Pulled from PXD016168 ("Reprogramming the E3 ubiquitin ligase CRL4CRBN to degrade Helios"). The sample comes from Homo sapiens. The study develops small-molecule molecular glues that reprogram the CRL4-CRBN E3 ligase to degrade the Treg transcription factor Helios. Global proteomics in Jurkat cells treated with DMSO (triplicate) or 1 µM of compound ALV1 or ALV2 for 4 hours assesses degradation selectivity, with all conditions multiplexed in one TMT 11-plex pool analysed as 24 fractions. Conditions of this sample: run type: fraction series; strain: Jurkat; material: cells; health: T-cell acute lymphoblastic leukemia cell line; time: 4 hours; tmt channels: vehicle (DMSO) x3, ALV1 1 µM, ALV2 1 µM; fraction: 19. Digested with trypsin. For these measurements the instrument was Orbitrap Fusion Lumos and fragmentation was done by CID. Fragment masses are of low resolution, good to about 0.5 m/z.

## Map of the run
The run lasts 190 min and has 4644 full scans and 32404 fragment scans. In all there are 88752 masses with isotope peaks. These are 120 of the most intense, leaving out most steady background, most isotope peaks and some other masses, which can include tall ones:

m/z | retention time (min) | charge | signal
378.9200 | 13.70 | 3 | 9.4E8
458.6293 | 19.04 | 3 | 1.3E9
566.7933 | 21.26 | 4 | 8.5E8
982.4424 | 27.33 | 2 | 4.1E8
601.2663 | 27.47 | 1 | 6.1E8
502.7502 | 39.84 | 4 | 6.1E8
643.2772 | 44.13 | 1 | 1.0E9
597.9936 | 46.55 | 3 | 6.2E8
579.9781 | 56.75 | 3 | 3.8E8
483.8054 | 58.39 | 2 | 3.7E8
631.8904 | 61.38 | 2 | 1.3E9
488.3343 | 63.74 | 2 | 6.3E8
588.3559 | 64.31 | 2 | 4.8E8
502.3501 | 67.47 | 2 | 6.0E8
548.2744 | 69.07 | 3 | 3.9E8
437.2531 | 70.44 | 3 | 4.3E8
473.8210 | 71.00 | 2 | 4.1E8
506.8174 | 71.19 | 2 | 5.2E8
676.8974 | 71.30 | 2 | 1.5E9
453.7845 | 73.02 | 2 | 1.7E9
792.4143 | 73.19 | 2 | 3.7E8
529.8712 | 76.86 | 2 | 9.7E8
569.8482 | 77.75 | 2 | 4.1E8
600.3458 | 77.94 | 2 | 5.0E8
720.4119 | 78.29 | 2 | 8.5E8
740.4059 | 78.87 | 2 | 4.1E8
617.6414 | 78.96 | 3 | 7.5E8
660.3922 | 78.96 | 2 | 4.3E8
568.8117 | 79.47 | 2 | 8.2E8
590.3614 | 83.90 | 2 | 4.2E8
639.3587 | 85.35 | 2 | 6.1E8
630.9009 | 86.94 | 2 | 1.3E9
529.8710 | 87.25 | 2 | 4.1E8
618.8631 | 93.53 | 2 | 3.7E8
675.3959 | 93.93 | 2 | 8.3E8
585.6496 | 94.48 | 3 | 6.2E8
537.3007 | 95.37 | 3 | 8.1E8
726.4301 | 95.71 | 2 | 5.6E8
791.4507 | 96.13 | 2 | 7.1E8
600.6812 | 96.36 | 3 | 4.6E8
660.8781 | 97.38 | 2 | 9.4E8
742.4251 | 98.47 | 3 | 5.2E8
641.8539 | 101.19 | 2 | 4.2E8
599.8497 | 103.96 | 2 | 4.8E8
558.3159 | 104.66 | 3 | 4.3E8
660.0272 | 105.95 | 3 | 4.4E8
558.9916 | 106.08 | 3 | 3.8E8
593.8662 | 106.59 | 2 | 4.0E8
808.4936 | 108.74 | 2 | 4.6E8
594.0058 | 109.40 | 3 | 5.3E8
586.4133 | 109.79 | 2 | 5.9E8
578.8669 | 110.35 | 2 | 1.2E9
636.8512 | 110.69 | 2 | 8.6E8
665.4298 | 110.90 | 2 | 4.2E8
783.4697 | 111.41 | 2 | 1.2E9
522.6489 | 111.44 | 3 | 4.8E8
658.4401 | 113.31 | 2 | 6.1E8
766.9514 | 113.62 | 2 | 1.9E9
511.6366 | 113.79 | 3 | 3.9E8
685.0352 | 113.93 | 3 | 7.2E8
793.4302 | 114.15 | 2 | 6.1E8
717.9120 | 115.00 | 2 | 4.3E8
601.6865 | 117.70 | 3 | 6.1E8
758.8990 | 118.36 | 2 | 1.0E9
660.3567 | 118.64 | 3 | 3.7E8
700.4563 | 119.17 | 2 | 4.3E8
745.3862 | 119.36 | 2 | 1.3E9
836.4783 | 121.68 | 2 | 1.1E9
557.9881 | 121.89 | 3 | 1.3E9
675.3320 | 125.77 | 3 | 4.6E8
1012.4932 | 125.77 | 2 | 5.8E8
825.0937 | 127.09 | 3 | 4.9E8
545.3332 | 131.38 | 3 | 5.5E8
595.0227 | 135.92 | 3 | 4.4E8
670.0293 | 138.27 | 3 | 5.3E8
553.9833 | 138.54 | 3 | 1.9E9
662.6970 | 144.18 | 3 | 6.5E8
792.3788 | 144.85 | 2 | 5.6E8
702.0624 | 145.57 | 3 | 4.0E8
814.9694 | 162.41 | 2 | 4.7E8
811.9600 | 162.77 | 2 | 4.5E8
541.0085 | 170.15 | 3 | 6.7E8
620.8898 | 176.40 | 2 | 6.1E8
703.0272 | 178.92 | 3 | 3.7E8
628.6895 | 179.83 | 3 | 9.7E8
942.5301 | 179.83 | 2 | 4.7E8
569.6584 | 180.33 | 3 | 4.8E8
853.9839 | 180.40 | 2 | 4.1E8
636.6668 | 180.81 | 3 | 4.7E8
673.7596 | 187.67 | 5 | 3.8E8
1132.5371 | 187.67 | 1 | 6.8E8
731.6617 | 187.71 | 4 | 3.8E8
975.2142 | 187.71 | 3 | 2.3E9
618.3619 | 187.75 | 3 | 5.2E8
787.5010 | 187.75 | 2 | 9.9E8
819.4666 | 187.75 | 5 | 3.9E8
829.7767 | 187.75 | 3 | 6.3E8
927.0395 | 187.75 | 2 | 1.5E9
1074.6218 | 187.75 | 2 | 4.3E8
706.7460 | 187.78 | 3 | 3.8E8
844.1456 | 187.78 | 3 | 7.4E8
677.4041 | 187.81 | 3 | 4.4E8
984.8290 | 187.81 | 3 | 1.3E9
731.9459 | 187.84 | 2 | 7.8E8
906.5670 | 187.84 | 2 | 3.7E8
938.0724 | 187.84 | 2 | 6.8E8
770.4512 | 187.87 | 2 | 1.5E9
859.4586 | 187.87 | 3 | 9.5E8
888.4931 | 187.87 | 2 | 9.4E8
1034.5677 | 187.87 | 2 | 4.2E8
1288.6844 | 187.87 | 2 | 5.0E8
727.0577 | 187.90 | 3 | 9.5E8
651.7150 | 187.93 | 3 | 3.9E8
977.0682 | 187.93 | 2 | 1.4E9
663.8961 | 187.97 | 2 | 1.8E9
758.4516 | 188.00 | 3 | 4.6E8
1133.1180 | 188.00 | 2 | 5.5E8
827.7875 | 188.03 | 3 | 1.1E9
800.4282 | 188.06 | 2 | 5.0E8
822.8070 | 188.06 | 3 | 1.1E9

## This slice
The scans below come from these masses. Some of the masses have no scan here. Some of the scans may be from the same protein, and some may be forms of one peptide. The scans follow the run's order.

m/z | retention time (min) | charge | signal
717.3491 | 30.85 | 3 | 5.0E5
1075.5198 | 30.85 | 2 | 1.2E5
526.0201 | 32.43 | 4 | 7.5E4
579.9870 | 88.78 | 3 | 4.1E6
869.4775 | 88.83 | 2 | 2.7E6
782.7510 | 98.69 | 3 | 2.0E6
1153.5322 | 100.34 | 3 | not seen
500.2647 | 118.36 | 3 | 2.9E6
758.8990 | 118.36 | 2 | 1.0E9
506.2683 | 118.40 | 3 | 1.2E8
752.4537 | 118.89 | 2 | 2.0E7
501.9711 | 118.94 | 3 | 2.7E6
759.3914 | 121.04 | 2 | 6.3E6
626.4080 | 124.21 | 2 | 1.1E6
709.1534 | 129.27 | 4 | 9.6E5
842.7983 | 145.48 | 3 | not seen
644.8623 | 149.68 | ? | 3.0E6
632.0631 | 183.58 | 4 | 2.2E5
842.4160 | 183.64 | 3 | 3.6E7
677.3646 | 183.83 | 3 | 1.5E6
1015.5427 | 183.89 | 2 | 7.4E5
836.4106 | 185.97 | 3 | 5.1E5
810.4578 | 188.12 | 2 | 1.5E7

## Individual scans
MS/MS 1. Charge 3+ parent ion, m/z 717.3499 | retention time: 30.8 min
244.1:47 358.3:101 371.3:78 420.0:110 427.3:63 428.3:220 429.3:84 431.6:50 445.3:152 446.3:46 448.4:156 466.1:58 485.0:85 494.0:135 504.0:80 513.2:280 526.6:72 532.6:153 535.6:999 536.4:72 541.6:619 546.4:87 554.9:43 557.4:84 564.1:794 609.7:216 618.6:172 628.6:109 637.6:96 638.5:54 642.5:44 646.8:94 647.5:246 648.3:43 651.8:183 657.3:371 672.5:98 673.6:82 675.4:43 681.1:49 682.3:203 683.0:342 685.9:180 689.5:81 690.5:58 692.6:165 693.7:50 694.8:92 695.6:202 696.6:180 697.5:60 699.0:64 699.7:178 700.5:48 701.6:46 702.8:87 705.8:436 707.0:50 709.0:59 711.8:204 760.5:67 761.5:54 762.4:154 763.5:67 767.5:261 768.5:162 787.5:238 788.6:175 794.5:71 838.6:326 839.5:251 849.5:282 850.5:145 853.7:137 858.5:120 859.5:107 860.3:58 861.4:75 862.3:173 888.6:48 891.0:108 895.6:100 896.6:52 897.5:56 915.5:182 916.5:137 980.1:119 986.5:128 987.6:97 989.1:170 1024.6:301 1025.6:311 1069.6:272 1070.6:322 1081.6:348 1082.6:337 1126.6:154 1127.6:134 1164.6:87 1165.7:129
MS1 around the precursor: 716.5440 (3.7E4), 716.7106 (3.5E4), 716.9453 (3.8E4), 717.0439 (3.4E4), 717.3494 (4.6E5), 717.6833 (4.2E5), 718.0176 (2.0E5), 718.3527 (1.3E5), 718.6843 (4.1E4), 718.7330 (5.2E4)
Marked peaks: {"358.3": "b1", "427.3": "b2-H2O", "445.3": "b2", "446.3": "b2 iso1", "494.0": "y9^2", "546.4": "y5", "672.5": "b4-NH3", "675.4": "y6", "689.5": "b4", "694.8": "b11^2", "760.5": "b5", "762.4": "y7", "763.5": "y7 iso1", "849.5": "y8", "850.5": "y8 iso1", "853.7": "y16^2", "861.4": "b6", "986.5": "y9", "987.6": "y9 iso1", "1164.6": "b9"}
Ranking:
* [+229.1629]-QSPFATSSEHSSENGSLR: 0.99
Source protein: B-cell lymphoma/leukemia 11B (BCL11B, Q9C0K0)

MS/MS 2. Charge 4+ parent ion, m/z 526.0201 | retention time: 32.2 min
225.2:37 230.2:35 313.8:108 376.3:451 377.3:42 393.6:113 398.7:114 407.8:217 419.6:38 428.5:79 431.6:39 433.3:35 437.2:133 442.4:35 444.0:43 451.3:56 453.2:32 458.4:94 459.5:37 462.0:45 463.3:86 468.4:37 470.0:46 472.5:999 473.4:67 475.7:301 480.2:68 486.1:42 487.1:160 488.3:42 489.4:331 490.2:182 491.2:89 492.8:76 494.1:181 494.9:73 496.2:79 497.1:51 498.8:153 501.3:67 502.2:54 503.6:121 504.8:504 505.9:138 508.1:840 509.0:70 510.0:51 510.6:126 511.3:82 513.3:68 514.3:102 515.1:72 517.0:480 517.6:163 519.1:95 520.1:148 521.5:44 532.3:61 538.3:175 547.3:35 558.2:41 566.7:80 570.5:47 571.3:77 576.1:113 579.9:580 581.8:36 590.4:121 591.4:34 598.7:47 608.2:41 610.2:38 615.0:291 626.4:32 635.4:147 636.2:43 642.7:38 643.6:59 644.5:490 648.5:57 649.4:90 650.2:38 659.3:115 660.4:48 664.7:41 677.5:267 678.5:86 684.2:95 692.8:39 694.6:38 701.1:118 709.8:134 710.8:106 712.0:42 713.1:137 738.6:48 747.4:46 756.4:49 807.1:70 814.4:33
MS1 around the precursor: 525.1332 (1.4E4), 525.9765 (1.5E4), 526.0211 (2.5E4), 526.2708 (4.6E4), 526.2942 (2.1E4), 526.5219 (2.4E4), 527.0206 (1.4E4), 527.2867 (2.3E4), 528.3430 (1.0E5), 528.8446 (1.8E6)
Marked peaks: {"313.8": "y3^2", "376.3": "y1", "377.3": "y1 iso1", "407.8": "b5^2", "463.3": "a2", "472.5": "b6^2", "475.7": "y10^3", "489.4": "y2", "504.8": "y11^3", "579.9": "y8^2", "590.4": "b3", "591.4": "b3 iso1", "615.0": "b9^2", "626.4": "y3", "644.5": "y9^2", "659.3": "b4-H2O", "660.4": "b4-H2O iso1", "677.5": "b4", "678.5": "b4 iso1", "713.1": "y10^2", "814.4": "b5"}
Ranking:
* [+229.1629]-C[+57.0215]TVSHEVADC[+57.0215]SHLK[+229.1629]: 0.99
Source protein: Toll-like receptor 3 (TLR3, O15455)

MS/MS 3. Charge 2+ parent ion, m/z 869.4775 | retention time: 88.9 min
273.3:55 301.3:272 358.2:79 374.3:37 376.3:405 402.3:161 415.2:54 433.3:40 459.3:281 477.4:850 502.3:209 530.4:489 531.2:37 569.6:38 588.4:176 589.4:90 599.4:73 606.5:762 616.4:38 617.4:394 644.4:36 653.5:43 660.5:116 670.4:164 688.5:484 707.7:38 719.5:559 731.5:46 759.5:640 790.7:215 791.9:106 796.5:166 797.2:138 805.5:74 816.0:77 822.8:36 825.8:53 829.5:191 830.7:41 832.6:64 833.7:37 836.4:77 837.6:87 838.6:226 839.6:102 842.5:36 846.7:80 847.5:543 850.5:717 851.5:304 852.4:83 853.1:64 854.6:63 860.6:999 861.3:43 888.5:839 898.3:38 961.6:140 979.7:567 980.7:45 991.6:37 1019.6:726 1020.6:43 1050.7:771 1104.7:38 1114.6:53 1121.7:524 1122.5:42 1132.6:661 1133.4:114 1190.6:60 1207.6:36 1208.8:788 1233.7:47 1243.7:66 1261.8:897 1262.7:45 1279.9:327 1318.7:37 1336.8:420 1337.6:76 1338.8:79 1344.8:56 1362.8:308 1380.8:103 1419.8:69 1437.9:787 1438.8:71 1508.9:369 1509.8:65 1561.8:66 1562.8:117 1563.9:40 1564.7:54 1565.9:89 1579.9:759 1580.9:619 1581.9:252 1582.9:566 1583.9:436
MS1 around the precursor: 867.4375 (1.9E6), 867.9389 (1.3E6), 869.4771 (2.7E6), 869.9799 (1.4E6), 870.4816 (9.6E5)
Marked peaks: {"273.3": "a1", "301.3": "b1", "374.3": "a2", "376.3": "y1", "402.3": "b2", "459.3": "b3", "477.4": "y2", "502.3": "a4", "530.4": "b4", "531.2": "b4 iso1", "588.4": "y3-H2O", "599.4": "b5-H2O", "606.5": "y3", "617.4": "b5", "670.4": "b6-H2O", "688.5": "b6", "719.5": "y4", "731.5": "a7", "759.5": "b7", "832.6": "y5-H2O", "833.7": "y5-H2O iso1", "850.5": "y5", "851.5": "y5 iso1", "860.6": "precursor-H2O^2", "888.5": "b8", "961.6": "y6-H2O", "979.7": "y6", "980.7": "y6 iso1", "991.6": "a9", "1019.6": "b9", "1020.6": "b9 iso1", "1050.7": "y7", "1114.6": "b10-H2O", "1121.7": "y8", "1132.6": "b10", "1190.6": "y9-H2O", "1208.8": "y9", "1243.7": "b11-H2O", "1261.8": "b11", "1279.9": "y10", "1318.7": "y11-H2O", "1336.8": "y11", "1337.6": "y11 iso1", "1344.8": "b12-H2O", "1362.8": "b12", "1419.8": "y12-H2O", "1437.9": "y12", "1438.8": "y12 iso1"}
Ranking:
* [+229.1629]-ATGASAAEMIETK[+229.1629]: 0.99
Source protein: Ankyrin repeat and SAM domain-containing protein 1A (ANKS1A, Q92625)

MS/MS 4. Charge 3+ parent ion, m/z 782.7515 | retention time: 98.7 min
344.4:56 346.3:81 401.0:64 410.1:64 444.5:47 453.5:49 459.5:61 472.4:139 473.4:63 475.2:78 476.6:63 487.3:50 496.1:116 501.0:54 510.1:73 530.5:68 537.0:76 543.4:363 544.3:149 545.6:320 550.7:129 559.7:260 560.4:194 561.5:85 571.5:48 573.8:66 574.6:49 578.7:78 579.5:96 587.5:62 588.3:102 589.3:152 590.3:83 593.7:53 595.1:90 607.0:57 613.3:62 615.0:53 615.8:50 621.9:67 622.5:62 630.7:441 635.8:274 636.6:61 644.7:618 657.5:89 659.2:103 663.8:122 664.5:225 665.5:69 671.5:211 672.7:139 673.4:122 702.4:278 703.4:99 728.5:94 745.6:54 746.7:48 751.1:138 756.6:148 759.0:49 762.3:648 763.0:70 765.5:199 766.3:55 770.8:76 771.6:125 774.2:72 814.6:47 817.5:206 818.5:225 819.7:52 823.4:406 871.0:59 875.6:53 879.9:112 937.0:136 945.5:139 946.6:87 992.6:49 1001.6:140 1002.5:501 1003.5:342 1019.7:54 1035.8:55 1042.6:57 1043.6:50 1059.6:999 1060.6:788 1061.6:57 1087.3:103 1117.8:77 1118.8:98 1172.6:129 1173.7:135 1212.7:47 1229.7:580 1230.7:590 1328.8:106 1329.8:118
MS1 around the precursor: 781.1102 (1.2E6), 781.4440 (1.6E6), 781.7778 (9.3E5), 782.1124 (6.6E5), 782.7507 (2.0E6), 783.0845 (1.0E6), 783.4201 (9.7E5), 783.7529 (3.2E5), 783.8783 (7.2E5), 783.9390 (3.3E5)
Marked peaks: {"346.3": "y3", "475.2": "y4", "530.5": "y10^2", "559.7": "b8^2", "589.3": "y5", "644.7": "b10^2", "671.5": "b4", "702.4": "y6", "703.4": "y6 iso1", "756.6": "b13-H2O^2 or y15-NH3^2", "817.5": "y7", "818.5": "b5", "819.7": "b5 iso1", "823.4": "b14^2", "879.9": "b15^2", "937.0": "b16^2", "945.5": "y8", "946.6": "y8 iso1", "1002.5": "y9", "1003.5": "y9 iso1", "1059.6": "y10", "1060.6": "y10 iso1", "1117.8": "b8", "1172.6": "y11", "1229.7": "y12", "1328.8": "y13"}
Ranking:
* NQAK[+229.1629]FSLVGIGGQDLNEGNR: 0.99
Source protein: Plastin-2 (LCP1, P13796)

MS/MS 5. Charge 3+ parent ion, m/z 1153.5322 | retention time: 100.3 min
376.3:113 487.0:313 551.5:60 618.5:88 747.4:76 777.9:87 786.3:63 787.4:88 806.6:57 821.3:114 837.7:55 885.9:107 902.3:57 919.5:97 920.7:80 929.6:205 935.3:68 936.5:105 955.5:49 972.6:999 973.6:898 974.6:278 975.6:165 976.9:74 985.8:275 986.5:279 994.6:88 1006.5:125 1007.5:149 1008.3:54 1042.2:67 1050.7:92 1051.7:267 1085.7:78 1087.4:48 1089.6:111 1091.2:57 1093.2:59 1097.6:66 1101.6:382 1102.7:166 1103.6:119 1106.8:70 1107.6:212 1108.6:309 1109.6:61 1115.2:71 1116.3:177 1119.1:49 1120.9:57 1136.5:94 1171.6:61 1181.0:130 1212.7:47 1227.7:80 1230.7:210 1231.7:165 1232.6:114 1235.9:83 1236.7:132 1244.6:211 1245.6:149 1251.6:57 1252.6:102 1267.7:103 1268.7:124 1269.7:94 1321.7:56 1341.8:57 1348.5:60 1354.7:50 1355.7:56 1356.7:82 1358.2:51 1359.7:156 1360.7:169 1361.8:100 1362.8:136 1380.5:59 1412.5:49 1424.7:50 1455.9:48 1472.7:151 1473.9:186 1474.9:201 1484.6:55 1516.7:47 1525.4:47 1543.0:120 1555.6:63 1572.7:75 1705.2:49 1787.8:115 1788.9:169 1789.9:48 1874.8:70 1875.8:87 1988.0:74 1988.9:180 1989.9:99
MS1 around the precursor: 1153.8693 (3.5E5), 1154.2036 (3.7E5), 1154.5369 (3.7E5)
Marked peaks: {"376.3": "y1", "487.0": "y6^2", "551.5": "y7^2", "618.5": "y3", "747.4": "y4", "806.6": "b5", "955.5": "y6-NH3", "972.6": "y6", "1006.5": "b7", "1050.7": "b17^2", "1089.6": "b8-H2O", "1101.6": "y7", "1102.7": "y7 iso1", "1107.6": "b8", "1115.2": "b18^2", "1212.7": "y8-H2O", "1230.7": "y8", "1231.7": "y8 iso1", "1267.7": "b9", "1341.8": "y9-H2O", "1354.7": "b10", "1356.7": "b22^2", "1359.7": "y9", "1472.7": "y10"}
Ranking:
* [+229.1629]-SISC[+57.0215]EEATC[+57.0215]SDTSESILEEEPQENQK[+229.1629]: 0.99
Source protein: Unconventional prefoldin RPB5 interactor 1 (URI1, O94763)

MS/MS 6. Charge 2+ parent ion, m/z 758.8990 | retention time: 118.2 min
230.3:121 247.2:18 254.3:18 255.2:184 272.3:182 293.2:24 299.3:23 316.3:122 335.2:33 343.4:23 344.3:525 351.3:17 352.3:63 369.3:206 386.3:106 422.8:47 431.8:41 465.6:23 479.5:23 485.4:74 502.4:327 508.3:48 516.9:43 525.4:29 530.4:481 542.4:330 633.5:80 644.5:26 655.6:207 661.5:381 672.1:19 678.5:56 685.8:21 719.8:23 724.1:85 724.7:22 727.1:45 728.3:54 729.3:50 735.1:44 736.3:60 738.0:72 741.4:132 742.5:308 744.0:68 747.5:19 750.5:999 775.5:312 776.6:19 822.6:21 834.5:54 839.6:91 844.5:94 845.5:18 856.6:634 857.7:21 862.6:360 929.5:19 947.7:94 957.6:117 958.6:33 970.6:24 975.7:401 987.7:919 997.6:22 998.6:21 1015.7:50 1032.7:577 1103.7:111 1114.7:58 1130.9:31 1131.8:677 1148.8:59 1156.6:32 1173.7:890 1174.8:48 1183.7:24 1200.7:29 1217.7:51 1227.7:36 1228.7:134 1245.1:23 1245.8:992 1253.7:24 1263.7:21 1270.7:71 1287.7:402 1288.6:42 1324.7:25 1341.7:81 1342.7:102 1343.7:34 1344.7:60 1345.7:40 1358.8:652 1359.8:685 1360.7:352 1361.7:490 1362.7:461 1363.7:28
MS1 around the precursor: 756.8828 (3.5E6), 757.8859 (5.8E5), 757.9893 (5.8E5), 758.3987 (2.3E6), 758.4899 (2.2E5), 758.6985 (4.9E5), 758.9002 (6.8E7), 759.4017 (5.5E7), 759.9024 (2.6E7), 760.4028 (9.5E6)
Marked peaks: {"254.3": "y2-H2O", "255.2": "y2-NH3", "272.3": "y2", "316.3": "a1", "344.3": "b1", "369.3": "y3-NH3", "386.3": "y3", "485.4": "y4", "502.4": "a2", "525.4": "y5-NH3", "530.4": "b2", "542.4": "y5", "633.5": "a3", "644.5": "b3-NH3", "655.6": "y6", "661.5": "b3", "742.5": "y7", "747.5": "a4", "775.5": "b4", "776.6": "b4 iso1", "834.5": "a5", "839.6": "y8-NH3", "844.5": "b5-H2O", "856.6": "y8", "857.7": "y8 iso1", "862.6": "b5", "947.7": "a6", "957.6": "b6-H2O", "970.6": "y9-NH3", "975.7": "b6", "987.7": "y9", "1015.7": "b7-NH3", "1032.7": "b7", "1103.7": "a8", "1114.7": "b8-NH3", "1131.8": "b8", "1156.6": "y10-NH3", "1173.7": "y10", "1174.8": "y10 iso1", "1217.7": "a9", "1227.7": "b9-H2O", "1228.7": "b9-NH3", "1245.8": "b9", "1324.7": "b10-H2O", "1342.7": "b10", "1343.7": "b10 iso1"}
Ranking:
* [+229.1629]-NWMNSLGVNPR: 0.99
Source protein: Plastin-2 (LCP1, P13796)

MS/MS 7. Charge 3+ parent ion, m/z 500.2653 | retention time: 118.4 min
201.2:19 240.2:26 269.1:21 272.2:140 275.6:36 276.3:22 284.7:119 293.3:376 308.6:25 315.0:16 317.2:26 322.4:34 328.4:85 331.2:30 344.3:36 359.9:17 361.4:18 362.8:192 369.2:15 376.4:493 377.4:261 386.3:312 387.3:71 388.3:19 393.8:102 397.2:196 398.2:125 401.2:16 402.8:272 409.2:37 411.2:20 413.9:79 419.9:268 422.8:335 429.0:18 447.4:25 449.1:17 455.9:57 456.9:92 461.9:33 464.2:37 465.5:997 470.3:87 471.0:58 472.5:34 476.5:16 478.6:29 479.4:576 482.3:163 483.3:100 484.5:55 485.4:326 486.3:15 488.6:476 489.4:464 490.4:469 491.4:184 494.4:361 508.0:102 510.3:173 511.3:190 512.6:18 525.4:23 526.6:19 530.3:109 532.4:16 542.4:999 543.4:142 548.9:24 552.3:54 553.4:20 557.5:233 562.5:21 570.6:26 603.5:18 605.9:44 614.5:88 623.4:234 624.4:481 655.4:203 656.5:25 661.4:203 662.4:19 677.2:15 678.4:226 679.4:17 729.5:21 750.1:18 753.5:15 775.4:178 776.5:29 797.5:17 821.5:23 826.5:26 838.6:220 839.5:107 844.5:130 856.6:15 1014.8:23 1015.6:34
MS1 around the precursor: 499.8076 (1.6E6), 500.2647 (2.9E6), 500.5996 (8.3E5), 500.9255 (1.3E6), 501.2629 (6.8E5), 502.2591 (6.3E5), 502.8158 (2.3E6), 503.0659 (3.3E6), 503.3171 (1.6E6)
Against scan 6, this peptide measures about 18.01 Da lighter. The peaks in common include that scan's b2, b3, b4, y2, y3, y4, y5 and y6. Moved by the same mass: that scan's b5 to 844.5, y8 to 838.6.
Marked peaks: {"272.2": "y2", "328.4": "y6^2", "344.3": "b1", "362.8": "y7^2", "386.3": "y3", "387.3": "y3 iso1", "413.9": "b5-H2O^2", "419.9": "y8^2", "422.8": "b5^2", "470.3": "b6-H2O^2", "479.4": "b6^2", "485.4": "y4", "486.3": "y4 iso1", "494.4": "precursor-H2O^3", "508.0": "b7^2", "525.4": "y5-NH3", "530.3": "b2", "542.4": "y5", "543.4": "y5 iso1", "557.5": "b8^2", "614.5": "b9^2", "655.4": "y6", "656.5": "y6 iso1", "661.4": "b3", "662.4": "b3 iso1", "775.4": "b4", "776.5": "b4 iso1", "821.5": "y8-NH3", "838.6": "y8", "839.5": "y8 iso1", "844.5": "b5"}
Ranking:
* [+229.1629]-NWMNS[-18.0106]LGVNPR: 0.90
Source protein: Plastin-2 (LCP1, P13796)

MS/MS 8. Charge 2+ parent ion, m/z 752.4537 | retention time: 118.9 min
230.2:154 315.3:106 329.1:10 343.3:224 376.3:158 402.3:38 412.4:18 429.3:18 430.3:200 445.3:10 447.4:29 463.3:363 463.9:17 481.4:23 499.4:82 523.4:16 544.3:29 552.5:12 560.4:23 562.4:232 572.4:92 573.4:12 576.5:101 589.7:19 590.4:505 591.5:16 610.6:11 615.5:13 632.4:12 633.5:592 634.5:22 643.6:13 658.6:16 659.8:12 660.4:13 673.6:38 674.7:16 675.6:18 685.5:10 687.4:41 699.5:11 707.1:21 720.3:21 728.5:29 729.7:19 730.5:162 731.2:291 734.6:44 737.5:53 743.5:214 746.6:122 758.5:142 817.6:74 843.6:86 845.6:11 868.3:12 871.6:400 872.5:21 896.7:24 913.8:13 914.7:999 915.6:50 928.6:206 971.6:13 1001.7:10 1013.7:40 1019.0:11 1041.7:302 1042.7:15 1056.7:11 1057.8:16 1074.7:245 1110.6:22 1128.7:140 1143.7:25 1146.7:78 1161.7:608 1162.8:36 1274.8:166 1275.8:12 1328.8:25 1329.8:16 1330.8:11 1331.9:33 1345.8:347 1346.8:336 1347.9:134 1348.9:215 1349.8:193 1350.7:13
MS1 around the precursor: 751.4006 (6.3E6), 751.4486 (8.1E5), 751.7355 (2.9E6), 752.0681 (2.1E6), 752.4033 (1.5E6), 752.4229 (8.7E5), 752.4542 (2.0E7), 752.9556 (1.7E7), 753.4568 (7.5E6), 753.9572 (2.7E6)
Marked peaks: {"315.3": "a1", "343.3": "b1", "376.3": "y1", "402.3": "a2", "430.3": "b2", "463.3": "y2", "562.4": "a3", "572.4": "b3-H2O", "573.4": "b3-H2O iso1", "576.5": "y3", "590.4": "b3", "591.5": "b3 iso1", "633.5": "y4", "634.5": "y4 iso1", "687.4": "b4", "728.5": "y5-H2O", "730.5": "a5", "743.5": "precursor-H2O^2", "746.6": "y5", "758.5": "b5", "817.6": "y6", "843.6": "a6", "871.6": "b6", "872.5": "b6 iso1", "896.7": "y7-H2O", "914.7": "y7", "915.6": "y7 iso1", "928.6": "b7", "1013.7": "a8", "1041.7": "b8", "1042.7": "b8 iso1", "1074.7": "y8", "1110.6": "b9-H2O", "1128.7": "b9", "1143.7": "y9-H2O", "1161.7": "y9", "1162.8": "y9 iso1"}
Ranking:
* [+229.1629]-LSC[+57.0215]PALGISK[+229.1629]: 0.99
Source protein: Histone-lysine N-methyltransferase SUV39H1 (SUV39H1, O43463)

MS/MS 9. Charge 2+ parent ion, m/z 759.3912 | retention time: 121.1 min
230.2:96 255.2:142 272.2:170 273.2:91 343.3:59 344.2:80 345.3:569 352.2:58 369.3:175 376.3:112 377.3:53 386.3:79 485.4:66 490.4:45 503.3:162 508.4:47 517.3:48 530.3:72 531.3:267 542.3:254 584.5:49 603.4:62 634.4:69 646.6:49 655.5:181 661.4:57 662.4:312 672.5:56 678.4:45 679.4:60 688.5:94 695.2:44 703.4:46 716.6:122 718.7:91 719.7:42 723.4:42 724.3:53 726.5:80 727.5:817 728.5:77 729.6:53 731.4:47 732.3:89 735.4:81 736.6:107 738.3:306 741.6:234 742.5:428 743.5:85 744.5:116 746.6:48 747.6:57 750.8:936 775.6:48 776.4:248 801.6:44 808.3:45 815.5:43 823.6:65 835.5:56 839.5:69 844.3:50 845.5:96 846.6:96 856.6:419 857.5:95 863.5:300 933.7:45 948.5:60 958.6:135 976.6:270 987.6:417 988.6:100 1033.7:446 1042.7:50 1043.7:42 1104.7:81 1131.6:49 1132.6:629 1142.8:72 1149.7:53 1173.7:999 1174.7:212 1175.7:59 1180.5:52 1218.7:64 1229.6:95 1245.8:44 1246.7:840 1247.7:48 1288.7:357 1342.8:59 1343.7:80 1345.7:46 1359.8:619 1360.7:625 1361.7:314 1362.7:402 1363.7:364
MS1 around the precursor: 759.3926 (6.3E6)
Against scan 6, this peptide measures about 0.98 Da heavier. Recurring here: scan 6's y3, y4, y5, y6, y7, y8, y9 and y10.
Marked peaks: {"255.2": "y2-NH3", "272.2": "y2", "345.3": "b1", "369.3": "y3-NH3", "386.3": "y3", "485.4": "y4", "503.3": "a2", "531.3": "b2", "542.3": "y5", "634.4": "a3", "655.5": "y6", "662.4": "b3", "742.5": "y7", "743.5": "y7 iso1", "750.8": "precursor-H2O^2", "776.4": "b4", "839.5": "y8-NH3", "845.5": "b5-H2O", "856.6": "y8", "857.5": "y8 iso1", "863.5": "b5", "948.5": "a6", "958.6": "b6-H2O", "976.6": "b6", "987.6": "y9", "988.6": "y9 iso1", "1033.7": "b7", "1104.7": "a8", "1132.6": "b8", "1173.7": "y10", "1174.7": "y10 iso1", "1218.7": "a9", "1229.6": "b9-NH3", "1246.7": "b9", "1247.7": "b9 iso1", "1343.7": "b10"}
Ranking:
* [+229.1629]-N[+0.9840]WMNSLGVNPR: 0.99
Source protein: Plastin-2 (LCP1, P13796)

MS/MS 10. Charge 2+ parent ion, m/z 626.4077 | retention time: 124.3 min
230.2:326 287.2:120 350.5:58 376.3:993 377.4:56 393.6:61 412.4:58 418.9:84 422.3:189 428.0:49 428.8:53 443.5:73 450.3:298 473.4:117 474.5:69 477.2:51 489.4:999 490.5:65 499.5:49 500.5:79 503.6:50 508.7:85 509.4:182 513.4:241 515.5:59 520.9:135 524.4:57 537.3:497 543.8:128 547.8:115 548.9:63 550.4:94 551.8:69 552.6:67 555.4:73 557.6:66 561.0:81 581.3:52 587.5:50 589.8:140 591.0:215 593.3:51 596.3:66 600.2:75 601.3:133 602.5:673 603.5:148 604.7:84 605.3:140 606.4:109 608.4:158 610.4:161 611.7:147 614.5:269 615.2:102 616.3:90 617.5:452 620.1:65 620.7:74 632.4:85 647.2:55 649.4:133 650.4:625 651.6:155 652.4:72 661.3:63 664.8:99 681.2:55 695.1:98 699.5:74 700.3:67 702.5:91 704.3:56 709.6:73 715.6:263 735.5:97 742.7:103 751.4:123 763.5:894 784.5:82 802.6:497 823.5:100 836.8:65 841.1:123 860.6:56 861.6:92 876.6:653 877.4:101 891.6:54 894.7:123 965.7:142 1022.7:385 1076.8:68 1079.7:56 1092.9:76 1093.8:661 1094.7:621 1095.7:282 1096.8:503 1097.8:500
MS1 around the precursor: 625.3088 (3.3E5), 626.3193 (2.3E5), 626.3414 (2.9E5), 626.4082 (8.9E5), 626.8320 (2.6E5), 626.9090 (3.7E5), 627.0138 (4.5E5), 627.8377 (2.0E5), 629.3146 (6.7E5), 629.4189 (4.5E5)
Marked peaks: {"287.2": "b1", "376.3": "y1", "377.4": "y1 iso1", "422.3": "a2", "450.3": "b2", "489.4": "y2", "490.5": "y2 iso1", "509.4": "a3", "537.3": "b3", "602.5": "y3", "603.5": "y3 iso1", "617.5": "precursor-H2O^2", "632.4": "b4-H2O", "650.4": "b4", "651.6": "b4 iso1", "715.6": "y4", "735.5": "a5", "763.5": "b5", "802.6": "y5", "876.6": "b6", "877.4": "b6 iso1", "965.7": "y6"}
Ranking:
* [+229.1629]-GYSLIIK[+229.1629]: 0.99
Source protein: Vascular endothelial growth factor receptor 1 (FLT1, P17948)

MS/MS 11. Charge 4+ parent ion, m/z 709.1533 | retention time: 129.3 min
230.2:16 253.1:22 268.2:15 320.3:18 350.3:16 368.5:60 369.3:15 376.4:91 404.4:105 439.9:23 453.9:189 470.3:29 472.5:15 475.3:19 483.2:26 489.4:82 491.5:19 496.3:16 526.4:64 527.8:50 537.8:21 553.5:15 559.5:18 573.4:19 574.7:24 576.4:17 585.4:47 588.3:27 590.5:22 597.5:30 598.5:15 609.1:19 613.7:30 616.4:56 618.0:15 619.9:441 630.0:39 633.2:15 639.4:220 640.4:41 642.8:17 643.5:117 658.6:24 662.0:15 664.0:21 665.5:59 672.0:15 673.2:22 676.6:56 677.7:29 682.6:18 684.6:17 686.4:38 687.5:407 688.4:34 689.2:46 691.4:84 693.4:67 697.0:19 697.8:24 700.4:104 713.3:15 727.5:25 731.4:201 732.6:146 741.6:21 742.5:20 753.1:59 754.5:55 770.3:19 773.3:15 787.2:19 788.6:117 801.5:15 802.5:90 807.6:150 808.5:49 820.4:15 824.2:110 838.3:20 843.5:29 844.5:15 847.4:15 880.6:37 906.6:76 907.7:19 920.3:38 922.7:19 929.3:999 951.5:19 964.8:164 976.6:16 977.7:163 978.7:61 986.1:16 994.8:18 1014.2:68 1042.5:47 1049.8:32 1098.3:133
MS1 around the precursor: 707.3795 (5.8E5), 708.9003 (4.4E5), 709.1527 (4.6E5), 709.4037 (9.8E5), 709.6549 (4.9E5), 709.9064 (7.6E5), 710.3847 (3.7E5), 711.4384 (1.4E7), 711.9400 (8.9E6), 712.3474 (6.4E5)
Marked peaks: {"404.4": "b6^2", "453.9": "b7^2", "489.4": "b8^2", "526.4": "b3", "619.9": "y18^3", "639.4": "b4", "640.4": "b4 iso1", "643.5": "y19^3", "686.4": "y6", "788.6": "y15^2", "807.6": "b6", "808.5": "b6 iso1", "824.2": "y16^2", "880.6": "y17^2", "906.6": "b7", "907.7": "b7 iso1", "929.3": "y18^2", "964.8": "y19^2", "977.7": "b8", "978.7": "b8 iso1", "1014.2": "y20^2", "1049.8": "y21^2", "1098.3": "y22^2"}
Ranking:
* [+229.1629]-PAQLPAVAPIAASSHPHSSVITSPLR: 0.99
Source protein: B-cell lymphoma/leukemia 11B (BCL11B, Q9C0K0)

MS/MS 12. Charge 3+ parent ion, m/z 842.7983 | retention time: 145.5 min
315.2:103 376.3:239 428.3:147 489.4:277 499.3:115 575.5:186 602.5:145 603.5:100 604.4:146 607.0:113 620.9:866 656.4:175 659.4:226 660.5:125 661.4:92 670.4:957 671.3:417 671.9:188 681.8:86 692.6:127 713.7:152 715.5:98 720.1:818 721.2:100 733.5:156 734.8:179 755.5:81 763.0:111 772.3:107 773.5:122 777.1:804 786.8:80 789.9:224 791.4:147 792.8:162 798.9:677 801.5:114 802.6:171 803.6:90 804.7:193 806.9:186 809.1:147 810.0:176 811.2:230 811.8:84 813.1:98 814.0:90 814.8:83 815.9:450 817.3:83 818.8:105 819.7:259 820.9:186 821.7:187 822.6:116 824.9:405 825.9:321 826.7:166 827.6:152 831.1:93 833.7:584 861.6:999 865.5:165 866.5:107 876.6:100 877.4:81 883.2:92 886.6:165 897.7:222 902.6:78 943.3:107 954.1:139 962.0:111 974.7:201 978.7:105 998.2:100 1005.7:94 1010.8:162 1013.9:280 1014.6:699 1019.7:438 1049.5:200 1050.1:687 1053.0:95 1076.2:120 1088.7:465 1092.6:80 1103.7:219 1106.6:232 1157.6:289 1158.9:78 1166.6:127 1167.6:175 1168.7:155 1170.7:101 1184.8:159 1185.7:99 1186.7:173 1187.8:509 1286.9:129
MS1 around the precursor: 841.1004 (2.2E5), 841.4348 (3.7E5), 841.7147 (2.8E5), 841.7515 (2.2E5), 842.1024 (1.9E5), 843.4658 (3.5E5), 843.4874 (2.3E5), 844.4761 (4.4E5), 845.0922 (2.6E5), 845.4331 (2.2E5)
Marked peaks: {"376.3": "y1", "489.4": "y2", "604.4": "y3", "620.9": "b10^2", "670.4": "b11^2", "715.5": "y4-H2O", "720.1": "b12^2", "733.5": "y4", "755.5": "b6-H2O", "773.5": "b6", "777.1": "b13^2", "792.8": "y12^2", "833.7": "b14^2", "861.6": "y6", "886.6": "b7", "897.7": "b16^2", "962.0": "b17^2", "974.7": "y7", "1019.7": "b18^2", "1076.2": "b19^2", "1088.7": "y8", "1092.6": "y19^2", "1103.7": "b9", "1170.7": "y9-NH3", "1187.8": "y9", "1286.9": "y10"}
Ranking:
* [+229.1629]-LNSASAIGC[+57.0215]HVVNIGAEDLK[+229.1629]: 0.99
Source protein: Plastin-2 (LCP1, P13796)

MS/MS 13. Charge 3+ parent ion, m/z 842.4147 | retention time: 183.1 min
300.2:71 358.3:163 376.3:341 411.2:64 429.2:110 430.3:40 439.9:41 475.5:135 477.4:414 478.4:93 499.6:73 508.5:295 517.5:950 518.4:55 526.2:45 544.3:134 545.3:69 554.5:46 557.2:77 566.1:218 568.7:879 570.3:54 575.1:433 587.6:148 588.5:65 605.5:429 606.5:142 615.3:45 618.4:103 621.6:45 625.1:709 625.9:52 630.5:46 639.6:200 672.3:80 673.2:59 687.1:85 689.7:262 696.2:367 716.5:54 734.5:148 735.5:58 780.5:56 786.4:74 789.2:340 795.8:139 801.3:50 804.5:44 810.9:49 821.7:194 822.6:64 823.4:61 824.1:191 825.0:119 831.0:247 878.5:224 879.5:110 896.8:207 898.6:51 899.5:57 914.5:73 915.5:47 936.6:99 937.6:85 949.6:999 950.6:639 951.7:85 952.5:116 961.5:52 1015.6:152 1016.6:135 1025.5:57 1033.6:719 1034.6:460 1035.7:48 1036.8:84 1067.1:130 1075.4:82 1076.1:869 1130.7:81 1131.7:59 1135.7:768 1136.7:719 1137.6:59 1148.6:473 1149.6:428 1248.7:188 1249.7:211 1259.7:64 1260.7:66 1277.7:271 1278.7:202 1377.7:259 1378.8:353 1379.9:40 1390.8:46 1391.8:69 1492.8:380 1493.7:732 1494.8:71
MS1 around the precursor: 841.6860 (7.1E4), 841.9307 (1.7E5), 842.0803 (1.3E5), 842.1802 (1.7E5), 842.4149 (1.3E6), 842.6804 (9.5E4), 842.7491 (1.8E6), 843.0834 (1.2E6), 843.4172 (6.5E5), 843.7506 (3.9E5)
Marked peaks: {"358.3": "y1-H2O or b4^2", "376.3": "y1", "477.4": "y2", "478.4": "y2 iso1", "517.5": "y7^2", "575.1": "y8^2", "605.5": "y3", "606.5": "y3 iso1", "618.4": "b3", "625.1": "b8^2", "630.5": "y9-H2O^2", "639.6": "y9^2", "687.1": "y10-H2O^2", "689.7": "b9^2", "696.2": "y10^2", "716.5": "y4-H2O", "734.5": "y4", "735.5": "y4 iso1", "789.2": "y11^2", "795.8": "b11^2", "804.5": "y5-NH3", "878.5": "b5", "879.5": "b5 iso1", "936.6": "y6", "949.6": "b6", "950.6": "b6 iso1", "1015.6": "y7-H2O", "1033.6": "y7", "1034.6": "y7 iso1", "1075.4": "b16^2", "1130.7": "y8-H2O", "1135.7": "b7", "1148.6": "y8", "1149.6": "y8 iso1", "1248.7": "b8", "1259.7": "y9-H2O", "1277.7": "y9", "1278.7": "y9 iso1", "1377.7": "b9", "1390.8": "y10", "1492.8": "b10"}
Ranking:
* [+229.1629]-IC[+57.0215]DPYAWLEDPDSEQTK[+229.1629]: 0.99
Source protein: Prolyl endopeptidase (PREP, P48147)

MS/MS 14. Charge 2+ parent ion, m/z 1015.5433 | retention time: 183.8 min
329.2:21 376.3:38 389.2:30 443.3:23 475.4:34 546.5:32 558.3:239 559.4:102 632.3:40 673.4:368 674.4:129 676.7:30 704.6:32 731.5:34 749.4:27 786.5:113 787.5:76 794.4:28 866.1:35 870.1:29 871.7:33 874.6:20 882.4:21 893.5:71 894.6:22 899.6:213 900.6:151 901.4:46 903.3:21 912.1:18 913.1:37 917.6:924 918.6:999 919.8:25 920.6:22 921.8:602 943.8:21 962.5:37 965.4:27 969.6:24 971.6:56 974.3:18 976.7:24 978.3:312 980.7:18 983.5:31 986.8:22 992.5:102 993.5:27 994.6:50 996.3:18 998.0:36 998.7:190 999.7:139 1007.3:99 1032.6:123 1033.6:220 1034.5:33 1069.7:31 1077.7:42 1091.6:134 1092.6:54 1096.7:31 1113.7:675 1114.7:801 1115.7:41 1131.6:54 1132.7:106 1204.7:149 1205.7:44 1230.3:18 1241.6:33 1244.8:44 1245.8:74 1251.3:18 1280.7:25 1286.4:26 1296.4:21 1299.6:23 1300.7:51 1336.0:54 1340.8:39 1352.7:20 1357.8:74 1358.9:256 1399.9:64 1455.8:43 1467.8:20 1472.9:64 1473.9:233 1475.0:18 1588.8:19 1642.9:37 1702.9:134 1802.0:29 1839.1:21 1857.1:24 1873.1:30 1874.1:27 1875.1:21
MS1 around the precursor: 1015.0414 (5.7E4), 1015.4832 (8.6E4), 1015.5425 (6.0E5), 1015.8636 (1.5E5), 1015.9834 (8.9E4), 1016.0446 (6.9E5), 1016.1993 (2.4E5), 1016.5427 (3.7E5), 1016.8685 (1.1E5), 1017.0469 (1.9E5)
Marked peaks: {"329.2": "b1", "389.2": "y3", "443.3": "b2", "558.3": "b3", "559.4": "b3 iso1", "632.3": "y5", "673.4": "b4", "674.4": "b4 iso1", "731.5": "y6", "786.5": "b5", "882.4": "b6-NH3", "899.6": "b6", "917.6": "y7", "980.7": "b7-H2O", "998.7": "b7", "999.7": "b7 iso1", "1032.6": "y8", "1096.7": "b8-NH3", "1113.7": "b8", "1114.7": "y9-NH3", "1115.7": "y9-NH3 iso1", "1131.6": "y9", "1244.8": "y10", "1299.6": "b9", "1340.8": "y11-NH3", "1357.8": "y11", "1455.8": "y12-NH3", "1472.9": "y12", "1839.1": "b14-NH3"}
Ranking:
* [+229.1629]-VNDDIIVN[+0.9840]WVNETLR: 0.99
Source protein: Plastin-2 (LCP1, P13796)

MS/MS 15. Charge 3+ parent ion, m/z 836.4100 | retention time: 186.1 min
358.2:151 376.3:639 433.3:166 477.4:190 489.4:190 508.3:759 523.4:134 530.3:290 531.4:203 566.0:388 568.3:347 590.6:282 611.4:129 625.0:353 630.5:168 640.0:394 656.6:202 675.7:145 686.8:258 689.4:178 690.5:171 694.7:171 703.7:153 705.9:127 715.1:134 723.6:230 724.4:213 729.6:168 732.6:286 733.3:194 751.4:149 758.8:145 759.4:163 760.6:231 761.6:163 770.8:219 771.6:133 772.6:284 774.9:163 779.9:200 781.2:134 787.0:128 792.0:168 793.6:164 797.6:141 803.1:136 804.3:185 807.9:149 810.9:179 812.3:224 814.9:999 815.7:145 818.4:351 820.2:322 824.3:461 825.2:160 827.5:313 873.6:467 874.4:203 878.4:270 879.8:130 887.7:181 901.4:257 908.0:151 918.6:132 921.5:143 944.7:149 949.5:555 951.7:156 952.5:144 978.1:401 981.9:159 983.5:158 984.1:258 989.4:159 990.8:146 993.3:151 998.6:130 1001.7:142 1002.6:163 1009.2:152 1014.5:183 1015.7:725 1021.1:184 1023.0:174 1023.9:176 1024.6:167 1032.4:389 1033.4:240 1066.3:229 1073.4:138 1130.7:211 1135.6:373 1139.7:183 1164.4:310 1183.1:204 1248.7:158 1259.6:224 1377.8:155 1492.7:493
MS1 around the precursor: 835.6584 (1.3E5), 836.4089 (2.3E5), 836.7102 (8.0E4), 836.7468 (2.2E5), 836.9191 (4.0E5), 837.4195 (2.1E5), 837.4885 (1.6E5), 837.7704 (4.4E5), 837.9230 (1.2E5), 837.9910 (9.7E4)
Marked peaks: {"376.3": "y1", "477.4": "y2", "508.3": "y7^2", "566.0": "y8^2", "625.0": "b8^2", "630.5": "y9^2", "686.8": "y10^2", "689.4": "b9^2", "779.9": "y11^2", "878.4": "b5 or b13-H2O^2", "887.7": "b13^2", "918.6": "y6", "921.5": "a6", "949.5": "b6", "1015.7": "y7", "1130.7": "y8", "1135.6": "b7", "1248.7": "b8", "1259.6": "y9", "1377.8": "b9", "1492.7": "b10"}
Ranking:
* [+229.1629]-IC[+57.0215]DPYAWLEDPDS[-18.0106]EQTK[+229.1629]: 0.50
* [+229.1629]-IC[+57.0215]DPYAWLEDPD[-18.0106]SEQTK[+229.1629]: 0.20
* [+229.1629]-IC[+57.0215]DPYAWLEDPDSE[-18.0106]QTK[+229.1629]: 0.10
The doubt is over which residue is modified.
Source protein: Prolyl endopeptidase (PREP, P48147)

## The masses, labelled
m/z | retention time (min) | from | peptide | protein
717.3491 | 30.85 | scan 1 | [+229.1629]-QSPFATSSEHSSENGSLR | BCL11B
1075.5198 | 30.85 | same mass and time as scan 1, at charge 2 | [+229.1629]-QSPFATSSEHSSENGSLR | BCL11B
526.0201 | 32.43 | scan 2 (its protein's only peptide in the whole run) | [+229.1629]-C[+57.0215]TVSHEVADC[+57.0215]SHLK[+229.1629] | TLR3 (rests on one peptide)
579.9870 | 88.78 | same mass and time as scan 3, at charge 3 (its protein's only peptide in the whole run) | [+229.1629]-ATGASAAEMIETK[+229.1629] | ANKS1A (rests on one peptide)
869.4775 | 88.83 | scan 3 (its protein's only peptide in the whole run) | [+229.1629]-ATGASAAEMIETK[+229.1629] | ANKS1A (rests on one peptide)
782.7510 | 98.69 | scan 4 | NQAK[+229.1629]FSLVGIGGQDLNEGNR | LCP1
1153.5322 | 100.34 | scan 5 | [+229.1629]-SISC[+57.0215]EEATC[+57.0215]SDTSESILEEEPQENQK[+229.1629] | URI1
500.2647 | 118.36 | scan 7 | [+229.1629]-NWMNS[-18.0106]LGVNPR | LCP1
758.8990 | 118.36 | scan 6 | [+229.1629]-NWMNSLGVNPR | LCP1
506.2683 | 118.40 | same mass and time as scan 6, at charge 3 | [+229.1629]-NWMNSLGVNPR | LCP1
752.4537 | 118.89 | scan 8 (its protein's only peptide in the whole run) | [+229.1629]-LSC[+57.0215]PALGISK[+229.1629] | SUV39H1 (rests on one peptide)
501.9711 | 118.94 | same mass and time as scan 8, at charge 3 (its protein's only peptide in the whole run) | [+229.1629]-LSC[+57.0215]PALGISK[+229.1629] | SUV39H1 (rests on one peptide)
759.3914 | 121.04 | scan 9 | [+229.1629]-N[+0.9840]WMNSLGVNPR | LCP1
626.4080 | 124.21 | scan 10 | [+229.1629]-GYSLIIK[+229.1629] | FLT1
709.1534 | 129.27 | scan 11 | [+229.1629]-PAQLPAVAPIAASSHPHSSVITSPLR | BCL11B
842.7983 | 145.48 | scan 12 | [+229.1629]-LNSASAIGC[+57.0215]HVVNIGAEDLK[+229.1629] | LCP1
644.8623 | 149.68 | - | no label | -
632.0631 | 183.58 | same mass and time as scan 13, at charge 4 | [+229.1629]-IC[+57.0215]DPYAWLEDPDSEQTK[+229.1629] | PREP
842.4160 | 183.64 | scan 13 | [+229.1629]-IC[+57.0215]DPYAWLEDPDSEQTK[+229.1629] | PREP
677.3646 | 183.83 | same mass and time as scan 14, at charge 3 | [+229.1629]-VNDDIIVN[+0.9840]WVNETLR | LCP1
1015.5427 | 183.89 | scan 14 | [+229.1629]-VNDDIIVN[+0.9840]WVNETLR | LCP1
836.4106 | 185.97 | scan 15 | [+229.1629]-IC[+57.0215]DPYAWLEDPDS[-18.0106]EQTK[+229.1629] (site uncertain) | PREP
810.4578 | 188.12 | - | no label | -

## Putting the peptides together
- Scans 1 and 11: 2 peptides of B-cell lymphoma/leukemia 11B (BCL11B, Q9C0K0). These scans cover residues 147-172 and 734-751 of its 894 residues.
- Scans 4, 6, 7, 9, 12 and 14: 4 peptides of Plastin-2 (LCP1, P13796). These scans cover residues 198-217, 402-412, 469-488 and 516-530 of its 627 residues.